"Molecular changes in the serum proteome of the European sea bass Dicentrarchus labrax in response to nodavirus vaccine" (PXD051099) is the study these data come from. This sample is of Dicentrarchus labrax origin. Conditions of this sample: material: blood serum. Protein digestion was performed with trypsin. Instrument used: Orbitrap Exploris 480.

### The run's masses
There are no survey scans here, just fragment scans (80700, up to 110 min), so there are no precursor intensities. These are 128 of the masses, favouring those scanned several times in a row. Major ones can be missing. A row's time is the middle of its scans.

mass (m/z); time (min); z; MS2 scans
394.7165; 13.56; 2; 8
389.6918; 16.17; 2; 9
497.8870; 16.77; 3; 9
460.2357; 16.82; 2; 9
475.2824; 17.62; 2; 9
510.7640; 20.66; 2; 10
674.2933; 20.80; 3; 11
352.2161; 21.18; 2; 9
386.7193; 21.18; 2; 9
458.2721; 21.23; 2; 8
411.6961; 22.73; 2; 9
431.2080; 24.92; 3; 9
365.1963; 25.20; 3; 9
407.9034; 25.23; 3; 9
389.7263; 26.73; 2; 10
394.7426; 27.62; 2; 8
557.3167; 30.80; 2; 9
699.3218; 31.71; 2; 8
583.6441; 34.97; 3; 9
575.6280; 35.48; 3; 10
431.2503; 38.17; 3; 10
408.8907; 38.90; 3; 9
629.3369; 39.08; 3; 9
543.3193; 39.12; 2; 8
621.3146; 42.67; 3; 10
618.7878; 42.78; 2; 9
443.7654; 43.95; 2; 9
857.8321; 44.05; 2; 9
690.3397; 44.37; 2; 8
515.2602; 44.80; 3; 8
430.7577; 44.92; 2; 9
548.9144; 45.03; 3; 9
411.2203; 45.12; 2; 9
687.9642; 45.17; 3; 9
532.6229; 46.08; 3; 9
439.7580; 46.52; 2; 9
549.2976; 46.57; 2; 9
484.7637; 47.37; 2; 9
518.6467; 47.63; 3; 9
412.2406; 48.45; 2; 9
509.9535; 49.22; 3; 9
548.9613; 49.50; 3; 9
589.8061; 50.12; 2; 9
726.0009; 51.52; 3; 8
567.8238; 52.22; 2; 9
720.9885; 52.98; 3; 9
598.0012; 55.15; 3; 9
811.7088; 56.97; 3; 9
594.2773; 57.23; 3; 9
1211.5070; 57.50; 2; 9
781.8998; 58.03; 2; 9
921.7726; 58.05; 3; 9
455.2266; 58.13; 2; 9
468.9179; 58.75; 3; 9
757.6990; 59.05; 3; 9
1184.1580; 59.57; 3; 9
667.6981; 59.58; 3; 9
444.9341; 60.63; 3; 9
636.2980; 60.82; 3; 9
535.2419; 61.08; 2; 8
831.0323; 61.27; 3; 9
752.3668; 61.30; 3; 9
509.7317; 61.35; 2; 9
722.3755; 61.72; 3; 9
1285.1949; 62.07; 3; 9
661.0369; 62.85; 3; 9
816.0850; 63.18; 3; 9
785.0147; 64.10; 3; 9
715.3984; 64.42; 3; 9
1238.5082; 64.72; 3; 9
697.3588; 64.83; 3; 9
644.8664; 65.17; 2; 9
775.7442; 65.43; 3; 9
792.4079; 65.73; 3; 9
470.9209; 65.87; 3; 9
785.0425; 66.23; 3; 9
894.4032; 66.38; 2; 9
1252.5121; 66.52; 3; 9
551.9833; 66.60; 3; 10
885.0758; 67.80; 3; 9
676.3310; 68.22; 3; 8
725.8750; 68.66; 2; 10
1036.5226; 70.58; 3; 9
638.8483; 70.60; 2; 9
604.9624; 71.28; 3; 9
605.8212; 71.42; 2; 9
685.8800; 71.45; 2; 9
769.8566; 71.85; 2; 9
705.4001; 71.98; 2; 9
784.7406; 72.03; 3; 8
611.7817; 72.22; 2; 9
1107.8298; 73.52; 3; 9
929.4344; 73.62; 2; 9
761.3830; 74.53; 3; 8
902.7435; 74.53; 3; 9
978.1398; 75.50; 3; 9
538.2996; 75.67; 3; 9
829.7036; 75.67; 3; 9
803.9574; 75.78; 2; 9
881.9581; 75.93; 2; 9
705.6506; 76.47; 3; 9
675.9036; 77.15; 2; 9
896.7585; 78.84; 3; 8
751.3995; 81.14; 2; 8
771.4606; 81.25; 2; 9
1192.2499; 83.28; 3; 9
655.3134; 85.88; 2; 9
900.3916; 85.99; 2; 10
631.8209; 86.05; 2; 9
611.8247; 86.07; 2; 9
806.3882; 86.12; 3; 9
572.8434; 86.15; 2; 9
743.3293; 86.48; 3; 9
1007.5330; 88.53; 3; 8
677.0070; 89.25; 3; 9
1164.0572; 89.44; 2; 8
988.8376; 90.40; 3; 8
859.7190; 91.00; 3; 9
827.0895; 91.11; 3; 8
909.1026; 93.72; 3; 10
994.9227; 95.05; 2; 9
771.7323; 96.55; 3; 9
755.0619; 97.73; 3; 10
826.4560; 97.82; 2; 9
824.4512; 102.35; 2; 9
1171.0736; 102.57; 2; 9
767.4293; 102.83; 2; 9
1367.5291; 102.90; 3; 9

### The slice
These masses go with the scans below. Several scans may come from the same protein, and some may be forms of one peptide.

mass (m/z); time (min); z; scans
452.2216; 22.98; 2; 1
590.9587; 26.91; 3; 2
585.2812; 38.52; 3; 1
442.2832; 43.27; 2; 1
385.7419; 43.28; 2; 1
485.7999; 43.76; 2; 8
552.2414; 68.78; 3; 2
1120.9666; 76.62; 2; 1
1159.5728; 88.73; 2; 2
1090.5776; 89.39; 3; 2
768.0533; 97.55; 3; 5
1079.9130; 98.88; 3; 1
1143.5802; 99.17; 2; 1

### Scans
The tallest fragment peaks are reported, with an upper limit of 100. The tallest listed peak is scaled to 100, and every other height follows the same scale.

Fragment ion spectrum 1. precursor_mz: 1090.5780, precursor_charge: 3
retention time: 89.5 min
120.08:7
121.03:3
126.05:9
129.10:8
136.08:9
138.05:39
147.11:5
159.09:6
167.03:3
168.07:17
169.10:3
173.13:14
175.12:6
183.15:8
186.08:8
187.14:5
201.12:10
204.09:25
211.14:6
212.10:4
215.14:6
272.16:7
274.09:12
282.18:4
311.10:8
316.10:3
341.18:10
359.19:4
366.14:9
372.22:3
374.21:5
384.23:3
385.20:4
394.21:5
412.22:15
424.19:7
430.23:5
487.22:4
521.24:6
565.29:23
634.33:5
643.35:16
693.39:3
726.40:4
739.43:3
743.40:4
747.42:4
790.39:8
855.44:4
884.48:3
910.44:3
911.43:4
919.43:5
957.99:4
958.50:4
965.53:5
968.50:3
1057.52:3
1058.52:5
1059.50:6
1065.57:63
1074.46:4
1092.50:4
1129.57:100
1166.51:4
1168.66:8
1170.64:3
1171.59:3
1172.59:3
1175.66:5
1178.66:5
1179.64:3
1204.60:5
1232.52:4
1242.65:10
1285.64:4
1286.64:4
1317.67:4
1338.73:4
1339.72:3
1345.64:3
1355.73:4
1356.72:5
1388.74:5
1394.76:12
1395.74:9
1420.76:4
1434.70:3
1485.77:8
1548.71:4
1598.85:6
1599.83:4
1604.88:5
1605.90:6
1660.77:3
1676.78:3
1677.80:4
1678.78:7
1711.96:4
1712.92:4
Hits:
1. SIASAPALIKSEPEPIYM(+15.99)LIPLEM(+15.99)PSANVR (0.99)
Protein: Complement component C9 (A0A8C4F532)
Peak annotations:
mz,ion
175.12,y1
643.35,y6
790.39,y7
919.43,y8
1129.57,y10
565.29,y10(2+)
1242.65,y11
1355.73,y12
1420.76,y25(2+)
201.12,b2
272.16,b3
359.19,b4
430.23,b5
1168.66,b12
1394.76,b14
1604.88,b16
884.48,b17(2+)
957.99,b18(2+)
855.44,y8-CH4SO
1065.57,y10-CH4SO
1178.66,y11-CH4SO
341.18,b4-H2O
412.22,b5-H2O
693.39,b8-H2O
173.13,a2
282.18,PAL internal
374.21,PIY internal
424.19,IYM(+15.99) internal
521.24,PIYM(+15.99) internal
634.33,PIYM(+15.99)L internal
136.08,imm Y
1356.72,y12 M+1
1605.90,b16 M+1

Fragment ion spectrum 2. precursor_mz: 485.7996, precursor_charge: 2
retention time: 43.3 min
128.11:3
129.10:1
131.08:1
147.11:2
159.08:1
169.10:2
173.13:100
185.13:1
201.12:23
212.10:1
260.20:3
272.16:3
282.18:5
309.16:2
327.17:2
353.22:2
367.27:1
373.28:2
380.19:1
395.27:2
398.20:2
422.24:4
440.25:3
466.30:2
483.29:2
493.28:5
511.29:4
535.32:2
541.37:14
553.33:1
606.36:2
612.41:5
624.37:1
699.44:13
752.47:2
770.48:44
Hits:
1. SIASAPALIK (0.99)
Protein: Complement component C9 (A0A8C4F532)
Peak annotations:
mz,ion
147.11,y1
260.20,y2
373.28,y3
541.37,y5
612.41,y6
699.44,y7
770.48,y8
201.12,b2
272.16,b3
129.10,y1-H2O
752.47,y8-H2O
173.13,a2
131.08,AS-CO internal
159.08,AS internal
169.10,AP internal
185.13,IA internal
282.18,PAL internal
327.17,ASAP internal
353.22,APAL internal
395.27,PALI internal

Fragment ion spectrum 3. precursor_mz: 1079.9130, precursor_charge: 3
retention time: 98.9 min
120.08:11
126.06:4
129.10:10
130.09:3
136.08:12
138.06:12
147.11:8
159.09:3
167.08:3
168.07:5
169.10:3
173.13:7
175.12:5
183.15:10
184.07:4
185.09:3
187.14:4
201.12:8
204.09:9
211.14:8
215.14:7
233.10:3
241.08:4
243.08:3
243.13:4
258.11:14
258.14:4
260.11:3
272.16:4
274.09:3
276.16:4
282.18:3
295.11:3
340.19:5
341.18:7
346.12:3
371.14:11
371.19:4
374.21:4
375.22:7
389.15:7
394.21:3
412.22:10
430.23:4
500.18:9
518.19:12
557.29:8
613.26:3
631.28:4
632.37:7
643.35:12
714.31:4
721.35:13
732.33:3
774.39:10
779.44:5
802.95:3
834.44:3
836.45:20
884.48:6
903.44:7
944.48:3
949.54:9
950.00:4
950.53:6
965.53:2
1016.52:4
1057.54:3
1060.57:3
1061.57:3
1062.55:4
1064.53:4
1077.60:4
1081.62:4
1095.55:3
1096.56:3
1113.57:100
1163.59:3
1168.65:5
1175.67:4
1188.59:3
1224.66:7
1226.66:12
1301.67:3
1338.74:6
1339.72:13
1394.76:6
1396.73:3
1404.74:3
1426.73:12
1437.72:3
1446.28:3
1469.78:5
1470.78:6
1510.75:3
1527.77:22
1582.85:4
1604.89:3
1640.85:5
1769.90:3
Relative to scan 1, this peptide measures about 31.99 Da lighter. Shared peaks include scan 1's b3, b5, b12, b14, b16, b17(2+), y1 and y6. Moved by the same mass, divided by the ion's charge: that scan's y25(2+) to 1404.74.
Hits:
1. SIASAPALIKSEPEPIYMLIPLEMPSANVR (0.99)
Protein: Complement component C9 (A0A8C4F532)
Peak annotations:
mz,ion
175.12,y1
643.35,y6
774.39,y7
903.44,y8
1016.52,y9
1113.57,y10
557.29,y10(2+)
1226.66,y11
1470.78,y13
1404.74,y25(2+)
201.12,b2
272.16,b3
430.23,b5
1168.65,b12
1394.76,b14
1604.89,b16
802.95,b16(2+)
884.48,b17(2+)
950.00,b18(2+)
1095.55,y10-H2O
1096.56,y10-NH3
341.18,b4-H2O
412.22,b5-H2O
173.13,a2
282.18,PAL internal
340.19,EPI internal
374.21,PIY internal
136.08,imm Y
Likely interfering peptide: EMQEITSDFQIGFGSIVEK (2+), giving y1 147.11, y3 375.22, b3 389.15, b4 518.19, b5 631.28, b6 732.33, y8 836.45, y9 949.54, y10 1077.60, y11 1224.66, y13 1426.73, y14 1527.77, y15 1640.85, y16 1769.90

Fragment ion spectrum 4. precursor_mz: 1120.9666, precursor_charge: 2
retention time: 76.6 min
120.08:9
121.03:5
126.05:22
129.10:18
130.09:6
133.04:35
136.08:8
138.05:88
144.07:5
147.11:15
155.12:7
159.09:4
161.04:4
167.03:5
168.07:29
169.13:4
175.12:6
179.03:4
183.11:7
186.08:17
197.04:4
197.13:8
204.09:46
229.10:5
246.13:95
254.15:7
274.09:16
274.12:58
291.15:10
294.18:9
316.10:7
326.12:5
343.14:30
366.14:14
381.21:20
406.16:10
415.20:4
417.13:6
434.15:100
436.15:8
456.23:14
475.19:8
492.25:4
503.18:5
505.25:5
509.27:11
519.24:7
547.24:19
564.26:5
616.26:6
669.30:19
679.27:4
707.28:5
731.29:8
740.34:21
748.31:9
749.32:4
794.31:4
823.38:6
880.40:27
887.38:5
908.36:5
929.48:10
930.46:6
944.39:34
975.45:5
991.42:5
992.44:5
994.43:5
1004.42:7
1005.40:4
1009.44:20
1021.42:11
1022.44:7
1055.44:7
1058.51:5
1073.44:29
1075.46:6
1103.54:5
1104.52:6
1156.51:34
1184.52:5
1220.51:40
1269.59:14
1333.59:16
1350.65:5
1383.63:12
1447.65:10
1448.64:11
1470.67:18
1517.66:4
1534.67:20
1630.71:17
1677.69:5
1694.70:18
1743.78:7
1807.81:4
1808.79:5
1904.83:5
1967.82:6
Hits:
1. C(+57.02)IC(+57.02)LC(+57.02)SNLFEGM(+15.99)AC(+57.02)QSFK (0.99)
Protein: Complement component C9 (A0A8C4F532)
Peak annotations:
mz,ion
147.11,y1
294.18,y2
381.21,y3
509.27,y4
669.30,y5
740.34,y6
887.38,y7
944.39,y8
1073.44,y9
1220.51,y10
1333.59,y11
1447.65,y12
1534.67,y13
1694.70,y14
1807.81,y15
1967.82,y16
274.12,b2
434.15,b3
547.24,b4
707.28,b5
794.31,b6
908.36,b7
1021.42,b8
129.10,y1-H2O
130.09,y1-NH3
492.25,y4-NH3
823.38,y7-CH4SO
880.40,y8-CH4SO
1009.44,y9-CH4SO
1055.44,y9-H2O
1156.51,y10-CH4SO
1269.59,y11-CH4SO
1383.63,y12-CH4SO
1470.67,y13-CH4SO
1517.66,y13-NH3
1630.71,y14-CH4SO
1677.69,y14-NH3
1743.78,y15-CH4SO
1004.42,b8-NH3
133.04,a1
246.13,a2
406.16,a3
519.24,a4
679.27,a5
475.19,LC(+57.02)SN internal
120.08,imm F
1448.64,y12 M+1

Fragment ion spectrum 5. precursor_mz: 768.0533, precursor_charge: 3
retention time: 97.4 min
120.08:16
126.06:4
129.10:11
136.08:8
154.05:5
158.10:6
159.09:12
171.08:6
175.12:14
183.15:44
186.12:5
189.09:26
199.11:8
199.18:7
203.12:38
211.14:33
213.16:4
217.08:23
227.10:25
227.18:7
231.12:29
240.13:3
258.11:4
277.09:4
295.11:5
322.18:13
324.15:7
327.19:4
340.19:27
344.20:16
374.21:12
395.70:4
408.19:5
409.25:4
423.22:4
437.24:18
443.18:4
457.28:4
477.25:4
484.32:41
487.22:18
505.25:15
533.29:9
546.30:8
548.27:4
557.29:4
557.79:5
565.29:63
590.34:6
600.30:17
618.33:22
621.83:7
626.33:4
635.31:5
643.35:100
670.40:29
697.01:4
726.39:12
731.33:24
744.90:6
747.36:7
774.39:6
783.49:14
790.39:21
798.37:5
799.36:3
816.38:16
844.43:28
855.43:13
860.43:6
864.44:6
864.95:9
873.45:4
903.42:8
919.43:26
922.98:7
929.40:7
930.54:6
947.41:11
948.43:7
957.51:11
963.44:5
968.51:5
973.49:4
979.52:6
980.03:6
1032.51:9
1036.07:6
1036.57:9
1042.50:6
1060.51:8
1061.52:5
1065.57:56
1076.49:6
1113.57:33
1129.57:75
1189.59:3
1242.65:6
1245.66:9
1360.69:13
Compared with scan 1, the neutral mass is about 967.57 Da lighter. The peaks in common include scan 1's y1, y6, y7, y8, y10, y10(2+) and y11.
Hits:
1. SEPEPIYMLIPLEM(+15.99)PSANVR (0.99)
Protein: Complement component C9 (A0A8C4F532)
Peak annotations:
mz,ion
175.12,y1
546.30,y5
643.35,y6
322.18,y6(2+)
790.39,y7
395.70,y7(2+)
919.43,y8
1032.51,y9
1129.57,y10
565.29,y10(2+)
1242.65,y11
621.83,y11(2+)
217.08,b2
443.18,b4
816.38,b7
947.41,b8
1060.51,b9
626.33,y6-NH3
726.39,y7-CH4SO
855.43,y8-CH4SO
968.51,y9-CH4SO
1065.57,y10-CH4SO
533.29,y10-CH4SO(2+)
873.45,y15-NH3(2+)
635.31,b6-H2O
798.37,b7-H2O
1042.50,b9-H2O
189.09,a2
324.15,PEP internal
340.19,EPI internal
408.19,IYM internal
437.24,PEPI internal
487.22,PLEM(+15.99) internal
505.25,PIYM internal
600.30,PEPIY internal
618.33,PIYML internal
136.08,imm Y
Likely interfering peptide: MVILVQEKDGEEFLWPVLR (3+), giving b2 231.12, b3 344.20, b4 457.28, y4 484.32, y5 670.40, y6 783.49, y10 1245.66, y11 1360.69

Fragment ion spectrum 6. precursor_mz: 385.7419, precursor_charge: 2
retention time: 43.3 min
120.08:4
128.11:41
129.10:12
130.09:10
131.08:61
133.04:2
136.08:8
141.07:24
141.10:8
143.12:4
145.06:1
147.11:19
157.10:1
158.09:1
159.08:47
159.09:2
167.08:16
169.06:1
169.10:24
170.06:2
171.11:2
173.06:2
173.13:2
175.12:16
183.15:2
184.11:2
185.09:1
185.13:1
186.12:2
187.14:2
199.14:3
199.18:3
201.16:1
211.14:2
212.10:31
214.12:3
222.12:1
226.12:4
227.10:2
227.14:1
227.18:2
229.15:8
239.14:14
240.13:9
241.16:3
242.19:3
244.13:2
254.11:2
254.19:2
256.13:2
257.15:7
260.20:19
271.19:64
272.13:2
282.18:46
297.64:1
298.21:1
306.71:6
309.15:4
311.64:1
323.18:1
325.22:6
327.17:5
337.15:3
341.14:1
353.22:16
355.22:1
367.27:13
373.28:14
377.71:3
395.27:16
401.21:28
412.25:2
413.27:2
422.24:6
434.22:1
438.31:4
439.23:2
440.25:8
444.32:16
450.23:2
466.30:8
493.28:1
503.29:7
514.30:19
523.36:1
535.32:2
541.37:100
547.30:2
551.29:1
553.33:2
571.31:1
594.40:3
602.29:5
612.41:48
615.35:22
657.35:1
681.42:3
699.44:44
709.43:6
Against scan 2, the neutral mass is about 200.12 Da lighter. Recurring here: that scan's y1, y2, y3, y5, y6 and y7.
Hits:
1. ASAPALIK (0.99)
Protein: Complement component C9 (A0A8C4F532)
Peak annotations:
mz,ion
147.11,y1
260.20,y2
373.28,y3
444.32,y4
541.37,y5
271.19,y5(2+)
612.41,y6
306.71,y6(2+)
699.44,y7
159.08,b2
327.17,b4
129.10,y1-H2O
130.09,y1-NH3
242.19,y2-H2O
681.42,y7-H2O
141.07,b2-H2O
212.10,b3-H2O
309.15,b4-H2O
493.28,b6-H2O
131.08,a2
141.10,AP-CO internal
169.10,AP internal
185.13,AL internal
199.18,LI-CO internal
227.18,LI internal
240.13,APA internal
256.13,SAP internal
282.18,PAL internal
298.21,ALI internal
353.22,APAL internal
395.27,PALI internal

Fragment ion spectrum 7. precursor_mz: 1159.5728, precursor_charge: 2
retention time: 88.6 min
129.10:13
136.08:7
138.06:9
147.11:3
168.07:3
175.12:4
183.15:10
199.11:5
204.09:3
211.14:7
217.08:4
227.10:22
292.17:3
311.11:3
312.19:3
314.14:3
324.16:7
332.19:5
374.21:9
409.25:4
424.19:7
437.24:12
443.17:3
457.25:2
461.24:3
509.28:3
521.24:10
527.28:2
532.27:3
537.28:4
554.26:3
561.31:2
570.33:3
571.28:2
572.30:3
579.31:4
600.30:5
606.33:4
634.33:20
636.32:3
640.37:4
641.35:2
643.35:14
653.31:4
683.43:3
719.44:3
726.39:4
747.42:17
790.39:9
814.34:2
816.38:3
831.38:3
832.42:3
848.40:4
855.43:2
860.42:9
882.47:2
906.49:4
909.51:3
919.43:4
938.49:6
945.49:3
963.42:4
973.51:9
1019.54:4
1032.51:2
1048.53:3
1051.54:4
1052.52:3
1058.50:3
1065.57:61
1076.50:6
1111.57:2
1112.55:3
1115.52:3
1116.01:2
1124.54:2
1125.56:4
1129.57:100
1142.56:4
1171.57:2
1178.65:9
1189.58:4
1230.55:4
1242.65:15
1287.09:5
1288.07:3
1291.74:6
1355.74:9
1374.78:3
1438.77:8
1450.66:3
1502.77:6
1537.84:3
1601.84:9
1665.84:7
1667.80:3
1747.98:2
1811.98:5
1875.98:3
Against scan 5, this peptide measures about 15.99 Da heavier. The peaks in common include that scan's b7, y1, y6, y7, y8, y9, y10 and y11. Moved by the same mass: scan 5's b8 to 963.42, b9 to 1076.50.
Hits:
1. SEPEPIYM(+15.99)LIPLEM(+15.99)PSANVR (0.99)
Protein: Complement component C9 (A0A8C4F532)
Peak annotations:
mz,ion
175.12,y1
643.35,y6
790.39,y7
919.43,y8
1032.51,y9
1129.57,y10
1242.65,y11
1355.74,y12
1502.77,y13
1665.84,y14
1875.98,y16
938.49,y16(2+)
1051.54,y18(2+)
217.08,b2
314.14,b3
443.17,b4
653.31,b6
816.38,b7
963.42,b8
1076.50,b9
1189.58,b10
726.39,y7-CH4SO
855.43,y8-CH4SO
1065.57,y10-CH4SO
1111.57,y10-H2O
1112.55,y10-NH3
1178.65,y11-CH4SO
1291.74,y12-CH4SO
1438.77,y13-CH4SO
1601.84,y14-CH4SO
1811.98,y16-CH4SO
906.49,y16-CH4SO(2+)
1019.54,y18-CH4SO(2+)
1058.50,b9-H2O
1171.57,b10-H2O
324.16,PEP internal
374.21,PIY internal
424.19,IYM(+15.99) internal
437.24,PEPI internal
521.24,PIYM(+15.99) internal
537.28,IYM(+15.99)L internal
600.30,PEPIY internal
634.33,PIYM(+15.99)L internal
136.08,imm Y
Likely interfering peptide: SSYKLNNVLTEMGMTDMFGDRADLSGIAEGQK (3+), giving y1 147.11, y3 332.19, y4 461.24, y5 532.27, b5 579.31

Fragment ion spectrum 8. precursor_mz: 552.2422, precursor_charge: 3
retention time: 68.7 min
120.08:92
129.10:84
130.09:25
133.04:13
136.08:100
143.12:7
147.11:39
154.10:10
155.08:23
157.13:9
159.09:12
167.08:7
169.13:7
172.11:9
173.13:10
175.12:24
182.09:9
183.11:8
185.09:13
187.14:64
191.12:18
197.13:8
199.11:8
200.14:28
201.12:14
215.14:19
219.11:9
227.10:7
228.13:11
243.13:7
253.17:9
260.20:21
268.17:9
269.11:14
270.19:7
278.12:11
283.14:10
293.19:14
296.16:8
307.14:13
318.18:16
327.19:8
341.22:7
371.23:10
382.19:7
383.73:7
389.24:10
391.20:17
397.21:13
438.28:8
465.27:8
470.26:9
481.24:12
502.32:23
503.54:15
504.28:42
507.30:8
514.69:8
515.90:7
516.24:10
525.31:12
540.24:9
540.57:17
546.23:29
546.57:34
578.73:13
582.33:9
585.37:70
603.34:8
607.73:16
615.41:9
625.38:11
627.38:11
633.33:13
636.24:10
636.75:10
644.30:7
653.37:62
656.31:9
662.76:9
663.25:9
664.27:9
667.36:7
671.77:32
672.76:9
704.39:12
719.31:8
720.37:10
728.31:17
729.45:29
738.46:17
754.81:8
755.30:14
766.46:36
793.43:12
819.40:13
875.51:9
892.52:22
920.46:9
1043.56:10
Hits:
1. QAIADYVAEYSVC(+57.02)K + a calcium ion in place of two protons (+37.947 Da) (site open) (0.90)
Protein: Complement component C9 (A0A8C4F532)
Peak annotations:
mz,ion
147.11,y1
307.14,y2
656.31,y5
578.73,y9(2+)
636.24,y10(2+)
671.77,y11(2+)
728.31,y12(2+)
129.10,y1-H2O
130.09,y1-NH3
662.76,y11-H2O(2+)
663.25,y11-NH3(2+)
719.31,y12-H2O(2+)
754.81,y13-H2O(2+)
755.30,y13-NH3(2+)
182.09,b2-H2O
296.16,b3-NH3
481.24,b5-H2O
644.30,b6-H2O
172.11,a2
546.23,prec-H2O(3+)
546.57,prec-NH3(3+)
133.04,imm C(cam)
136.08,imm Y

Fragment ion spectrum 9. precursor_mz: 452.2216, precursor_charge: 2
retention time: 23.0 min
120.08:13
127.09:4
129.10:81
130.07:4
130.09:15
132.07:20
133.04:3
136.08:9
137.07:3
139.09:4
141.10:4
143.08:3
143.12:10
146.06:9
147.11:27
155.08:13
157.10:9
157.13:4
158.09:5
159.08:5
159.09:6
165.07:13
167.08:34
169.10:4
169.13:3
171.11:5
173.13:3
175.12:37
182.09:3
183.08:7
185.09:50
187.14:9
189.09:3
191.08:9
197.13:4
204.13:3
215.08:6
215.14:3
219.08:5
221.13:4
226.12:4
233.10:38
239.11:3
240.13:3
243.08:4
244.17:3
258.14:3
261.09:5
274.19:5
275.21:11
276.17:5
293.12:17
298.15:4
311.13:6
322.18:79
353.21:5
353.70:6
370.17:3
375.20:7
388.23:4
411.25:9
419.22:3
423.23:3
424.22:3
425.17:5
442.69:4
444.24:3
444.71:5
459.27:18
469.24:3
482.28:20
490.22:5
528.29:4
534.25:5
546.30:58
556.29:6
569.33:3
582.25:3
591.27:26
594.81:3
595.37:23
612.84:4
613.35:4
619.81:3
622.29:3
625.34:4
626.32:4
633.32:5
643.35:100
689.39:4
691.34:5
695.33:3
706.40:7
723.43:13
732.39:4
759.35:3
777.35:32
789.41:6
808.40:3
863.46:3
Against scan 5, the neutral mass is about 1398.71 Da lighter. Recurring here: scan 5's y1, y5, y6 and y6(2+).
Hits:
1. EMPSANVR (0.99)
Protein: Complement component C9 (A0A8C4F532)
Peak annotations:
mz,ion
175.12,y1
274.19,y2
388.23,y3
459.27,y4
546.30,y5
643.35,y6
322.18,y6(2+)
261.09,b2
158.09,y1-NH3
528.29,y5-H2O
625.34,y6-H2O
626.32,y6-NH3
243.08,b2-H2O
233.10,a2
370.17,PSAN internal
469.24,PSANV internal

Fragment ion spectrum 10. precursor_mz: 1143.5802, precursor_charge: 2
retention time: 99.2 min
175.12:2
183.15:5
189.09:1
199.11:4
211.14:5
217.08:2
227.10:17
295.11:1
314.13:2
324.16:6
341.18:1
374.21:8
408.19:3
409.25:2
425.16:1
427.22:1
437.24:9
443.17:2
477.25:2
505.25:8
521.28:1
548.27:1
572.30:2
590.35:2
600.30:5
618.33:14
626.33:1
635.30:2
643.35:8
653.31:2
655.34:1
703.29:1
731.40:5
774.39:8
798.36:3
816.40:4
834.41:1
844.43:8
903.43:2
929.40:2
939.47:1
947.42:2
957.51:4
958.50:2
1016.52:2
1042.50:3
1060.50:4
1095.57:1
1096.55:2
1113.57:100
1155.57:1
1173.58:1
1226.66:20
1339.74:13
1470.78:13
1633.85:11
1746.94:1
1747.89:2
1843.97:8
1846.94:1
Relative to scan 5, this peptide measures about 15.99 Da lighter. Shared peaks include scan 5's b2, b4, b8, b9, y1 and y6. Moved by the same mass: scan 5's y7 to 774.39, y8 to 903.43, y9 to 1016.52, y10 to 1113.57, y11 to 1226.66.
Hits:
1. SEPEPIYMLIPLEMPSANVR (0.99)
Protein: Complement component C9 (A0A8C4F532)
Peak annotations:
mz,ion
175.12,y1
643.35,y6
774.39,y7
903.43,y8
1016.52,y9
1113.57,y10
1226.66,y11
1339.74,y12
1470.78,y13
1633.85,y14
1746.94,y15
1843.97,y16
217.08,b2
314.13,b3
443.17,b4
653.31,b6
947.42,b8
1060.50,b9
1173.58,b10
626.33,y6-NH3
1095.57,y10-H2O
1096.55,y10-NH3
425.16,b4-H2O
635.30,b6-H2O
798.36,b7-H2O
929.40,b8-H2O
1042.50,b9-H2O
1155.57,b10-H2O
189.09,a2
183.15,PI-CO internal
199.11,EP-CO internal
211.14,PI internal
227.10,EP internal
295.11,YM internal
324.16,PEP internal
374.21,PIY internal
408.19,IYM internal
437.24,PEPI internal
505.25,PIYM internal
600.30,PEPIY internal
618.33,PIYML internal

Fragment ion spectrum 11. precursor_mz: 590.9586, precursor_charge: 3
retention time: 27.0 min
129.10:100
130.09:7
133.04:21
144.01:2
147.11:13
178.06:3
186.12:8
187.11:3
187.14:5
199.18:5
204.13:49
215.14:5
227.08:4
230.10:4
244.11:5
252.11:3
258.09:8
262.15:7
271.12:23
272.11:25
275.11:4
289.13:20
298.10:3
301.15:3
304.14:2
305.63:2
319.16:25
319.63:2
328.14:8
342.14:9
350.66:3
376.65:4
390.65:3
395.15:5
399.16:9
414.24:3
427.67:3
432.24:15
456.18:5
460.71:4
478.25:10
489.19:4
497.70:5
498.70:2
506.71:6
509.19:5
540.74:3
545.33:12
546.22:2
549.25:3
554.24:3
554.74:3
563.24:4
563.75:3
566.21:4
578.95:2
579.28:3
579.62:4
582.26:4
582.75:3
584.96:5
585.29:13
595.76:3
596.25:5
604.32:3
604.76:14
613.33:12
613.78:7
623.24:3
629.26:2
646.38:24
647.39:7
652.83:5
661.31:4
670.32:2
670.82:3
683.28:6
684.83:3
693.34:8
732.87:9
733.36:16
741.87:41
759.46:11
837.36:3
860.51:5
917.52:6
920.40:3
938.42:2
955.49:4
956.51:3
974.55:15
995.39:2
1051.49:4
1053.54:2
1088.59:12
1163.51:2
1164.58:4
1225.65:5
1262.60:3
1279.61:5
Hits:
1. C(+57.02)KPC(+57.02)HNGGTLTLLDGK (0.99)
Protein: Complement component C9 (A0A8C4F532)
Peak annotations:
mz,ion
147.11,y1
204.13,y2
319.16,y3
432.24,y4
545.33,y5
646.38,y6
759.46,y7
860.51,y8
917.52,y9
974.55,y10
1088.59,y11
1225.65,y12
613.33,y12(2+)
693.34,y13(2+)
741.87,y14(2+)
289.13,b2
546.22,b4
683.28,b5
342.14,b5(2+)
399.16,b6(2+)
427.67,b7(2+)
456.18,b8(2+)
506.71,b9(2+)
563.24,b10(2+)
613.78,b11(2+)
670.32,b12(2+)
129.10,y1-H2O
130.09,y1-NH3
186.12,y2-H2O
187.11,y2-NH3
301.15,y3-H2O
414.24,y4-H2O
604.32,y12-H2O(2+)
684.83,y13-NH3(2+)
732.87,y14-H2O(2+)
733.36,y14-NH3(2+)
271.12,b2-H2O
272.11,b2-NH3
390.65,b6-NH3(2+)
995.39,b9-NH3
497.70,b9-H2O(2+)
554.24,b10-H2O(2+)
554.74,b10-NH3(2+)
604.76,b11-H2O(2+)
661.31,b12-H2O(2+)
133.04,a1
584.96,prec-H2O(3+)
585.29,prec-NH3(3+)
187.14,TL-CO internal
215.14,TL internal
252.11,HN internal
298.10,C(+57.02)H internal
395.15,PC(+57.02)H internal
509.19,PC(+57.02)HN internal
566.21,PC(+57.02)HNG internal
670.82,b12(2+) M+1

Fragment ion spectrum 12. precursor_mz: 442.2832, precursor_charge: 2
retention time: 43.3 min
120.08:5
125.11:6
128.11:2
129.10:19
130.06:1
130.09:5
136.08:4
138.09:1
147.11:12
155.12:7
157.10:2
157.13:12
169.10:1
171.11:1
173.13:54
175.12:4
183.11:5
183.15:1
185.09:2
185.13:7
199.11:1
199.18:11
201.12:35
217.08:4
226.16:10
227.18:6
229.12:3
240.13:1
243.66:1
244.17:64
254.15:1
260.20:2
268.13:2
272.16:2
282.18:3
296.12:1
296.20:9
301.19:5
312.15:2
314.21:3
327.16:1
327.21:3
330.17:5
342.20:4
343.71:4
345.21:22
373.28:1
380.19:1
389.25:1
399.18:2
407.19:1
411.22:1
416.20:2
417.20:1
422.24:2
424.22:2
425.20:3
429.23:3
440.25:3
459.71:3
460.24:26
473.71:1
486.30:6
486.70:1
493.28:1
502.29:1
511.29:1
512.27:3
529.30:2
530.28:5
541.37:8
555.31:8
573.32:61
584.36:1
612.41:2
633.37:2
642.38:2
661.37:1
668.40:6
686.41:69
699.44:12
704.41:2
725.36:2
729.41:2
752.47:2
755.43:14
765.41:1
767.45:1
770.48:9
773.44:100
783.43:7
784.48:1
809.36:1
Against scan 2, the neutral mass is about 87.03 Da lighter. Shared peaks include scan 2's y1, y2, y3, y5, y7 and y8. Shifted by that mass: that scan's b3 to 185.13 (b2 here).
Hits:
1. IASAPALIK (0.95)
Protein: Complement component C9 (A0A8C4F532)
Peak annotations:
mz,ion
147.11,y1
260.20,y2
373.28,y3
541.37,y5
699.44,y7
770.48,y8
185.13,b2
272.16,b3
440.25,b5
511.29,b6
129.10,y1-H2O
130.09,y1-NH3
752.47,y8-H2O
254.15,b3-H2O
422.24,b5-H2O
493.28,b6-H2O
157.13,a2
244.17,a3

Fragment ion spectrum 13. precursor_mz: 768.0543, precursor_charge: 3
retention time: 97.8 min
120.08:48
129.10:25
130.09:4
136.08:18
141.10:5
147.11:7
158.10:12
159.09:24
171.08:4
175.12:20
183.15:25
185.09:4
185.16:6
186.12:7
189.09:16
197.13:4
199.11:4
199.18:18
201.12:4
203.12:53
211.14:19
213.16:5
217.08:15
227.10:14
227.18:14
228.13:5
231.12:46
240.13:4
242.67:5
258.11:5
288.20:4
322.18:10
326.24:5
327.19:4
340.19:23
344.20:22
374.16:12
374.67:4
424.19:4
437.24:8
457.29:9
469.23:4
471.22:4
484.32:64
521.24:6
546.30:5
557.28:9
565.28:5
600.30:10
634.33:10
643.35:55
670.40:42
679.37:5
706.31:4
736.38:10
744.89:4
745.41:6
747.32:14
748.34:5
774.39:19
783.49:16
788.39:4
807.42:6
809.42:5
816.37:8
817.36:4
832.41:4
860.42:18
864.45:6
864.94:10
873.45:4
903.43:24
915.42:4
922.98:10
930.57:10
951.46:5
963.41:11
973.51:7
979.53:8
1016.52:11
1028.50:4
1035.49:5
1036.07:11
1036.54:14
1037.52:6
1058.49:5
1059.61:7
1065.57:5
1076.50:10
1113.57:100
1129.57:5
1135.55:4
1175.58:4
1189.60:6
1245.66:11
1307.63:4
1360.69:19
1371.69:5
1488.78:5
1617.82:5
Same precursor as scan 5 and at about the same time. A modification may sit on another residue here, which would move the fragments between the two sites. Shared peaks include that scan's b2, b7, y1, y5, y6 and y6(2+).
Hits:
1. SEPEPIYM(+15.99)LIPLEMPSANVR (0.99)
Protein: Complement component C9 (A0A8C4F532)
Peak annotations:
mz,ion
175.12,y1
546.30,y5
643.35,y6
322.18,y6(2+)
774.39,y7
903.43,y8
1016.52,y9
1113.57,y10
557.28,y10(2+)
217.08,b2
816.37,b7
963.41,b8
1076.50,b9
873.45,y15-NH3(2+)
1058.49,b9-H2O
189.09,a2
340.19,EPI internal
424.19,IYM(+15.99) internal
437.24,PEPI internal
521.24,PIYM(+15.99) internal
600.30,PEPIY internal
634.33,PIYM(+15.99)L internal
136.08,imm Y
Likely interfering peptide: MVILVQEKDGEEFLWPVLR (3+), giving b2 231.12, y2 288.20, b3 344.20, b4 457.29, y4 484.32, y5 670.40, y6 783.49, y10 1245.66, y11 1360.69, b12 1371.69, y12 1488.78, y13 1617.82

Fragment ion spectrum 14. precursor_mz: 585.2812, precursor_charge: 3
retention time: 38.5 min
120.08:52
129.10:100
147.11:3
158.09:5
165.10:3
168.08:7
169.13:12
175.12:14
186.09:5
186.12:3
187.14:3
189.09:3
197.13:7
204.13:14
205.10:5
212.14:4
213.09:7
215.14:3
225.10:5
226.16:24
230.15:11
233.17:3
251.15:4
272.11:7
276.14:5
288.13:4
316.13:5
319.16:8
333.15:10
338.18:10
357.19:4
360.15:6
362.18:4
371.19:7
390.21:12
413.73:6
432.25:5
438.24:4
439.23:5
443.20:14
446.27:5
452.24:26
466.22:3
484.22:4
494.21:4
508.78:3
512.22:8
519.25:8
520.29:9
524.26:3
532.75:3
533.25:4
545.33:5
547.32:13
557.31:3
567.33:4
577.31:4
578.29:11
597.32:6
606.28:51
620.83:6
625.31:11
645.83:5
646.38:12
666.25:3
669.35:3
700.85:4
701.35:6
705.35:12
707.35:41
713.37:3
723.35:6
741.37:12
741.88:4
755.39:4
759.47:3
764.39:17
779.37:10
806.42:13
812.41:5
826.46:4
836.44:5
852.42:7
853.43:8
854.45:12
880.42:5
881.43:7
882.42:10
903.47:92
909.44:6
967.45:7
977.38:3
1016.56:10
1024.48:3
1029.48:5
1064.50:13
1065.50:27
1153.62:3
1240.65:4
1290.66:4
Hits:
1. C(+39.99)KPC(+57.02)HNGGTLTLLDGK (0.40)
2. something unlisted (0.60)
Protein: Complement component C9 (A0A8C4F532), if the peptide is right
Peak annotations:
mz,ion
147.11,y1
204.13,y2
319.16,y3
432.25,y4
545.33,y5
646.38,y6
759.47,y7
741.88,y14(2+)
272.11,b2
666.25,b5
129.10,y1-H2O
186.12,y2-H2O
977.38,b9-H2O

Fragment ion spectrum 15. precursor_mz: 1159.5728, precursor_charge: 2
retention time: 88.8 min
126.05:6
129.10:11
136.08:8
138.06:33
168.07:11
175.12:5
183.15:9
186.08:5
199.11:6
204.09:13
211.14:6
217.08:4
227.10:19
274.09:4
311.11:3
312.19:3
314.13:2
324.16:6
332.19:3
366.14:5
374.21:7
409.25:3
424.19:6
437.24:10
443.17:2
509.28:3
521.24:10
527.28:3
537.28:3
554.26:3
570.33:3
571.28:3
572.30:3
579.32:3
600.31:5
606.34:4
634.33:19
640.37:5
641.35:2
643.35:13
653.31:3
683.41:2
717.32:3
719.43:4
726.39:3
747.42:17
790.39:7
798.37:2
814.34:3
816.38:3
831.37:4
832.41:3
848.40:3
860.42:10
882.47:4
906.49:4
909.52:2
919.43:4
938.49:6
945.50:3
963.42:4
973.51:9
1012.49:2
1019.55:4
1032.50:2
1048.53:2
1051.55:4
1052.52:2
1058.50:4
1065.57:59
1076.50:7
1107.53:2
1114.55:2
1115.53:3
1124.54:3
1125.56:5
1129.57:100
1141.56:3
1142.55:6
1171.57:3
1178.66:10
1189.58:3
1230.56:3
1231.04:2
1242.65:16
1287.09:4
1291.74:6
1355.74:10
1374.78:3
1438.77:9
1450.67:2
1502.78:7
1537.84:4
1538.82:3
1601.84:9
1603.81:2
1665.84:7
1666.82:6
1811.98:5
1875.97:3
Same precursor as scan 7 and at about the same time. Recurring here: that scan's y10, y11, y12, y13, y14, y16, y16(2+) and y18(2+).
Hits:
1. SEPEPIYM(+15.99)LIPLEM(+15.99)PSANVR (0.99)
Protein: Complement component C9 (A0A8C4F532)
Peak annotations:
mz,ion
175.12,y1
643.35,y6
790.39,y7
919.43,y8
1129.57,y10
1242.65,y11
1355.74,y12
1502.78,y13
1665.84,y14
1875.97,y16
938.49,y16(2+)
1051.55,y18(2+)
217.08,b2
314.13,b3
653.31,b6
816.38,b7
963.42,b8
1076.50,b9
1189.58,b10
726.39,y7-CH4SO
1065.57,y10-CH4SO
1178.66,y11-CH4SO
1291.74,y12-CH4SO
1438.77,y13-CH4SO
1601.84,y14-CH4SO
1811.98,y16-CH4SO
906.49,y16-CH4SO(2+)
1019.55,y18-CH4SO(2+)
798.37,b7-H2O
1012.49,b9-CH4SO
1058.50,b9-H2O
1171.57,b10-H2O
324.16,PEP internal
374.21,PIY internal
424.19,IYM(+15.99) internal
437.24,PEPI internal
521.24,PIYM(+15.99) internal
537.28,IYM(+15.99)L internal
600.31,PEPIY internal
634.33,PIYM(+15.99)L internal
136.08,imm Y

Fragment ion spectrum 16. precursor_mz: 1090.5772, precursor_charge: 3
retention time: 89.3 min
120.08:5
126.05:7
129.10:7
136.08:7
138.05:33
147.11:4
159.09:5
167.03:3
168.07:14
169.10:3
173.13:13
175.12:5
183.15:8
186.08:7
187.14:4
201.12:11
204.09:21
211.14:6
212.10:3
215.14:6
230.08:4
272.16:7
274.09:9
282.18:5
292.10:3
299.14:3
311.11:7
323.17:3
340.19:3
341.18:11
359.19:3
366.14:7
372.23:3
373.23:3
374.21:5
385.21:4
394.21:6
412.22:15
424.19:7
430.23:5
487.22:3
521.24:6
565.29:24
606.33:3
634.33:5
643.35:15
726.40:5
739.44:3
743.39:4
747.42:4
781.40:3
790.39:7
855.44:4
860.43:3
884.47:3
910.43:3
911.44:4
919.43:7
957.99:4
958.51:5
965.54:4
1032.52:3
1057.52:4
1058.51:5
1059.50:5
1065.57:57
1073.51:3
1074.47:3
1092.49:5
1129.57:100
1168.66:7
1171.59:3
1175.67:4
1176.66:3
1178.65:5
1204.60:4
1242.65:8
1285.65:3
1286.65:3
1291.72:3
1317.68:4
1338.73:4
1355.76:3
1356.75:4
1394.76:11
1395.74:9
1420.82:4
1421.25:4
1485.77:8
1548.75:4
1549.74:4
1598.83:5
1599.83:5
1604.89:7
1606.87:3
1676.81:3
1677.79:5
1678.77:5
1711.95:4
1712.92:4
The same precursor as scan 1 and at about the same time. Shared peaks include that scan's b18(2+), y1, y6, y7, y8, y10, y10(2+) and y11.
Hits:
1. SIASAPALIKSEPEPIYM(+15.99)LIPLEM(+15.99)PSANVR (0.99)
Protein: Complement component C9 (A0A8C4F532)
Peak annotations:
mz,ion
175.12,y1
643.35,y6
790.39,y7
919.43,y8
1032.52,y9
1129.57,y10
565.29,y10(2+)
1242.65,y11
201.12,b2
272.16,b3
359.19,b4
430.23,b5
1168.66,b12
1394.76,b14
1604.89,b16
884.47,b17(2+)
957.99,b18(2+)
855.44,y8-CH4SO
1065.57,y10-CH4SO
1178.65,y11-CH4SO
341.18,b4-H2O
412.22,b5-H2O
173.13,a2
169.10,AP internal
183.15,PI-CO internal
211.14,PI internal
282.18,PAL internal
311.11,YM(+15.99) internal
340.19,EPI internal
374.21,PIY internal
424.19,IYM(+15.99) internal
487.22,PLEM(+15.99) internal
521.24,PIYM(+15.99) internal
634.33,PIYM(+15.99)L internal
136.08,imm Y

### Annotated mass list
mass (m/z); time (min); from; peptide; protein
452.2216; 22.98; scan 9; EMPSANVR; Complement component C9 (A0A8C4F532)
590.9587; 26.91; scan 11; C(+57.02)KPC(+57.02)HNGGTLTLLDGK; Complement component C9 (A0A8C4F532)
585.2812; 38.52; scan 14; C(+39.99)KPC(+57.02)HNGGTLTLLDGK (only a guess); Complement component C9 (A0A8C4F532), if the peptide is right
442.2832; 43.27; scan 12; IASAPALIK; Complement component C9 (A0A8C4F532)
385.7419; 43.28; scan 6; ASAPALIK; Complement component C9 (A0A8C4F532)
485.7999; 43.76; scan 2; SIASAPALIK; Complement component C9 (A0A8C4F532)
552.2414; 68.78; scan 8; QAIADYVAEYSVC(+57.02)K with a calcium ion in place of two protons (+37.947 Da); the site is not settled; Complement component C9 (A0A8C4F532)
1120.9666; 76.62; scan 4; C(+57.02)IC(+57.02)LC(+57.02)SNLFEGM(+15.99)AC(+57.02)QSFK; Complement component C9 (A0A8C4F532)
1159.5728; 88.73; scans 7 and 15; SEPEPIYM(+15.99)LIPLEM(+15.99)PSANVR; Complement component C9 (A0A8C4F532)
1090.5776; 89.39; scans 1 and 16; SIASAPALIKSEPEPIYM(+15.99)LIPLEM(+15.99)PSANVR; Complement component C9 (A0A8C4F532)
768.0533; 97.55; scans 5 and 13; SEPEPIYMLIPLEM(+15.99)PSANVR; Complement component C9 (A0A8C4F532)
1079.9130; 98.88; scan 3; SIASAPALIKSEPEPIYMLIPLEMPSANVR; Complement component C9 (A0A8C4F532)
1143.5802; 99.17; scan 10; SEPEPIYMLIPLEMPSANVR; Complement component C9 (A0A8C4F532)

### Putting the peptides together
- Scans 1, 2, 3, 4, 5, 6, 7, 8, 9, 10, 11, 12, 13, 15 and 16: 9 peptides of Complement component C9 (A0A8C4F532). These scans cover residues 513-542 and 548-595 of its 654 residues. Scan 14 may belong here too.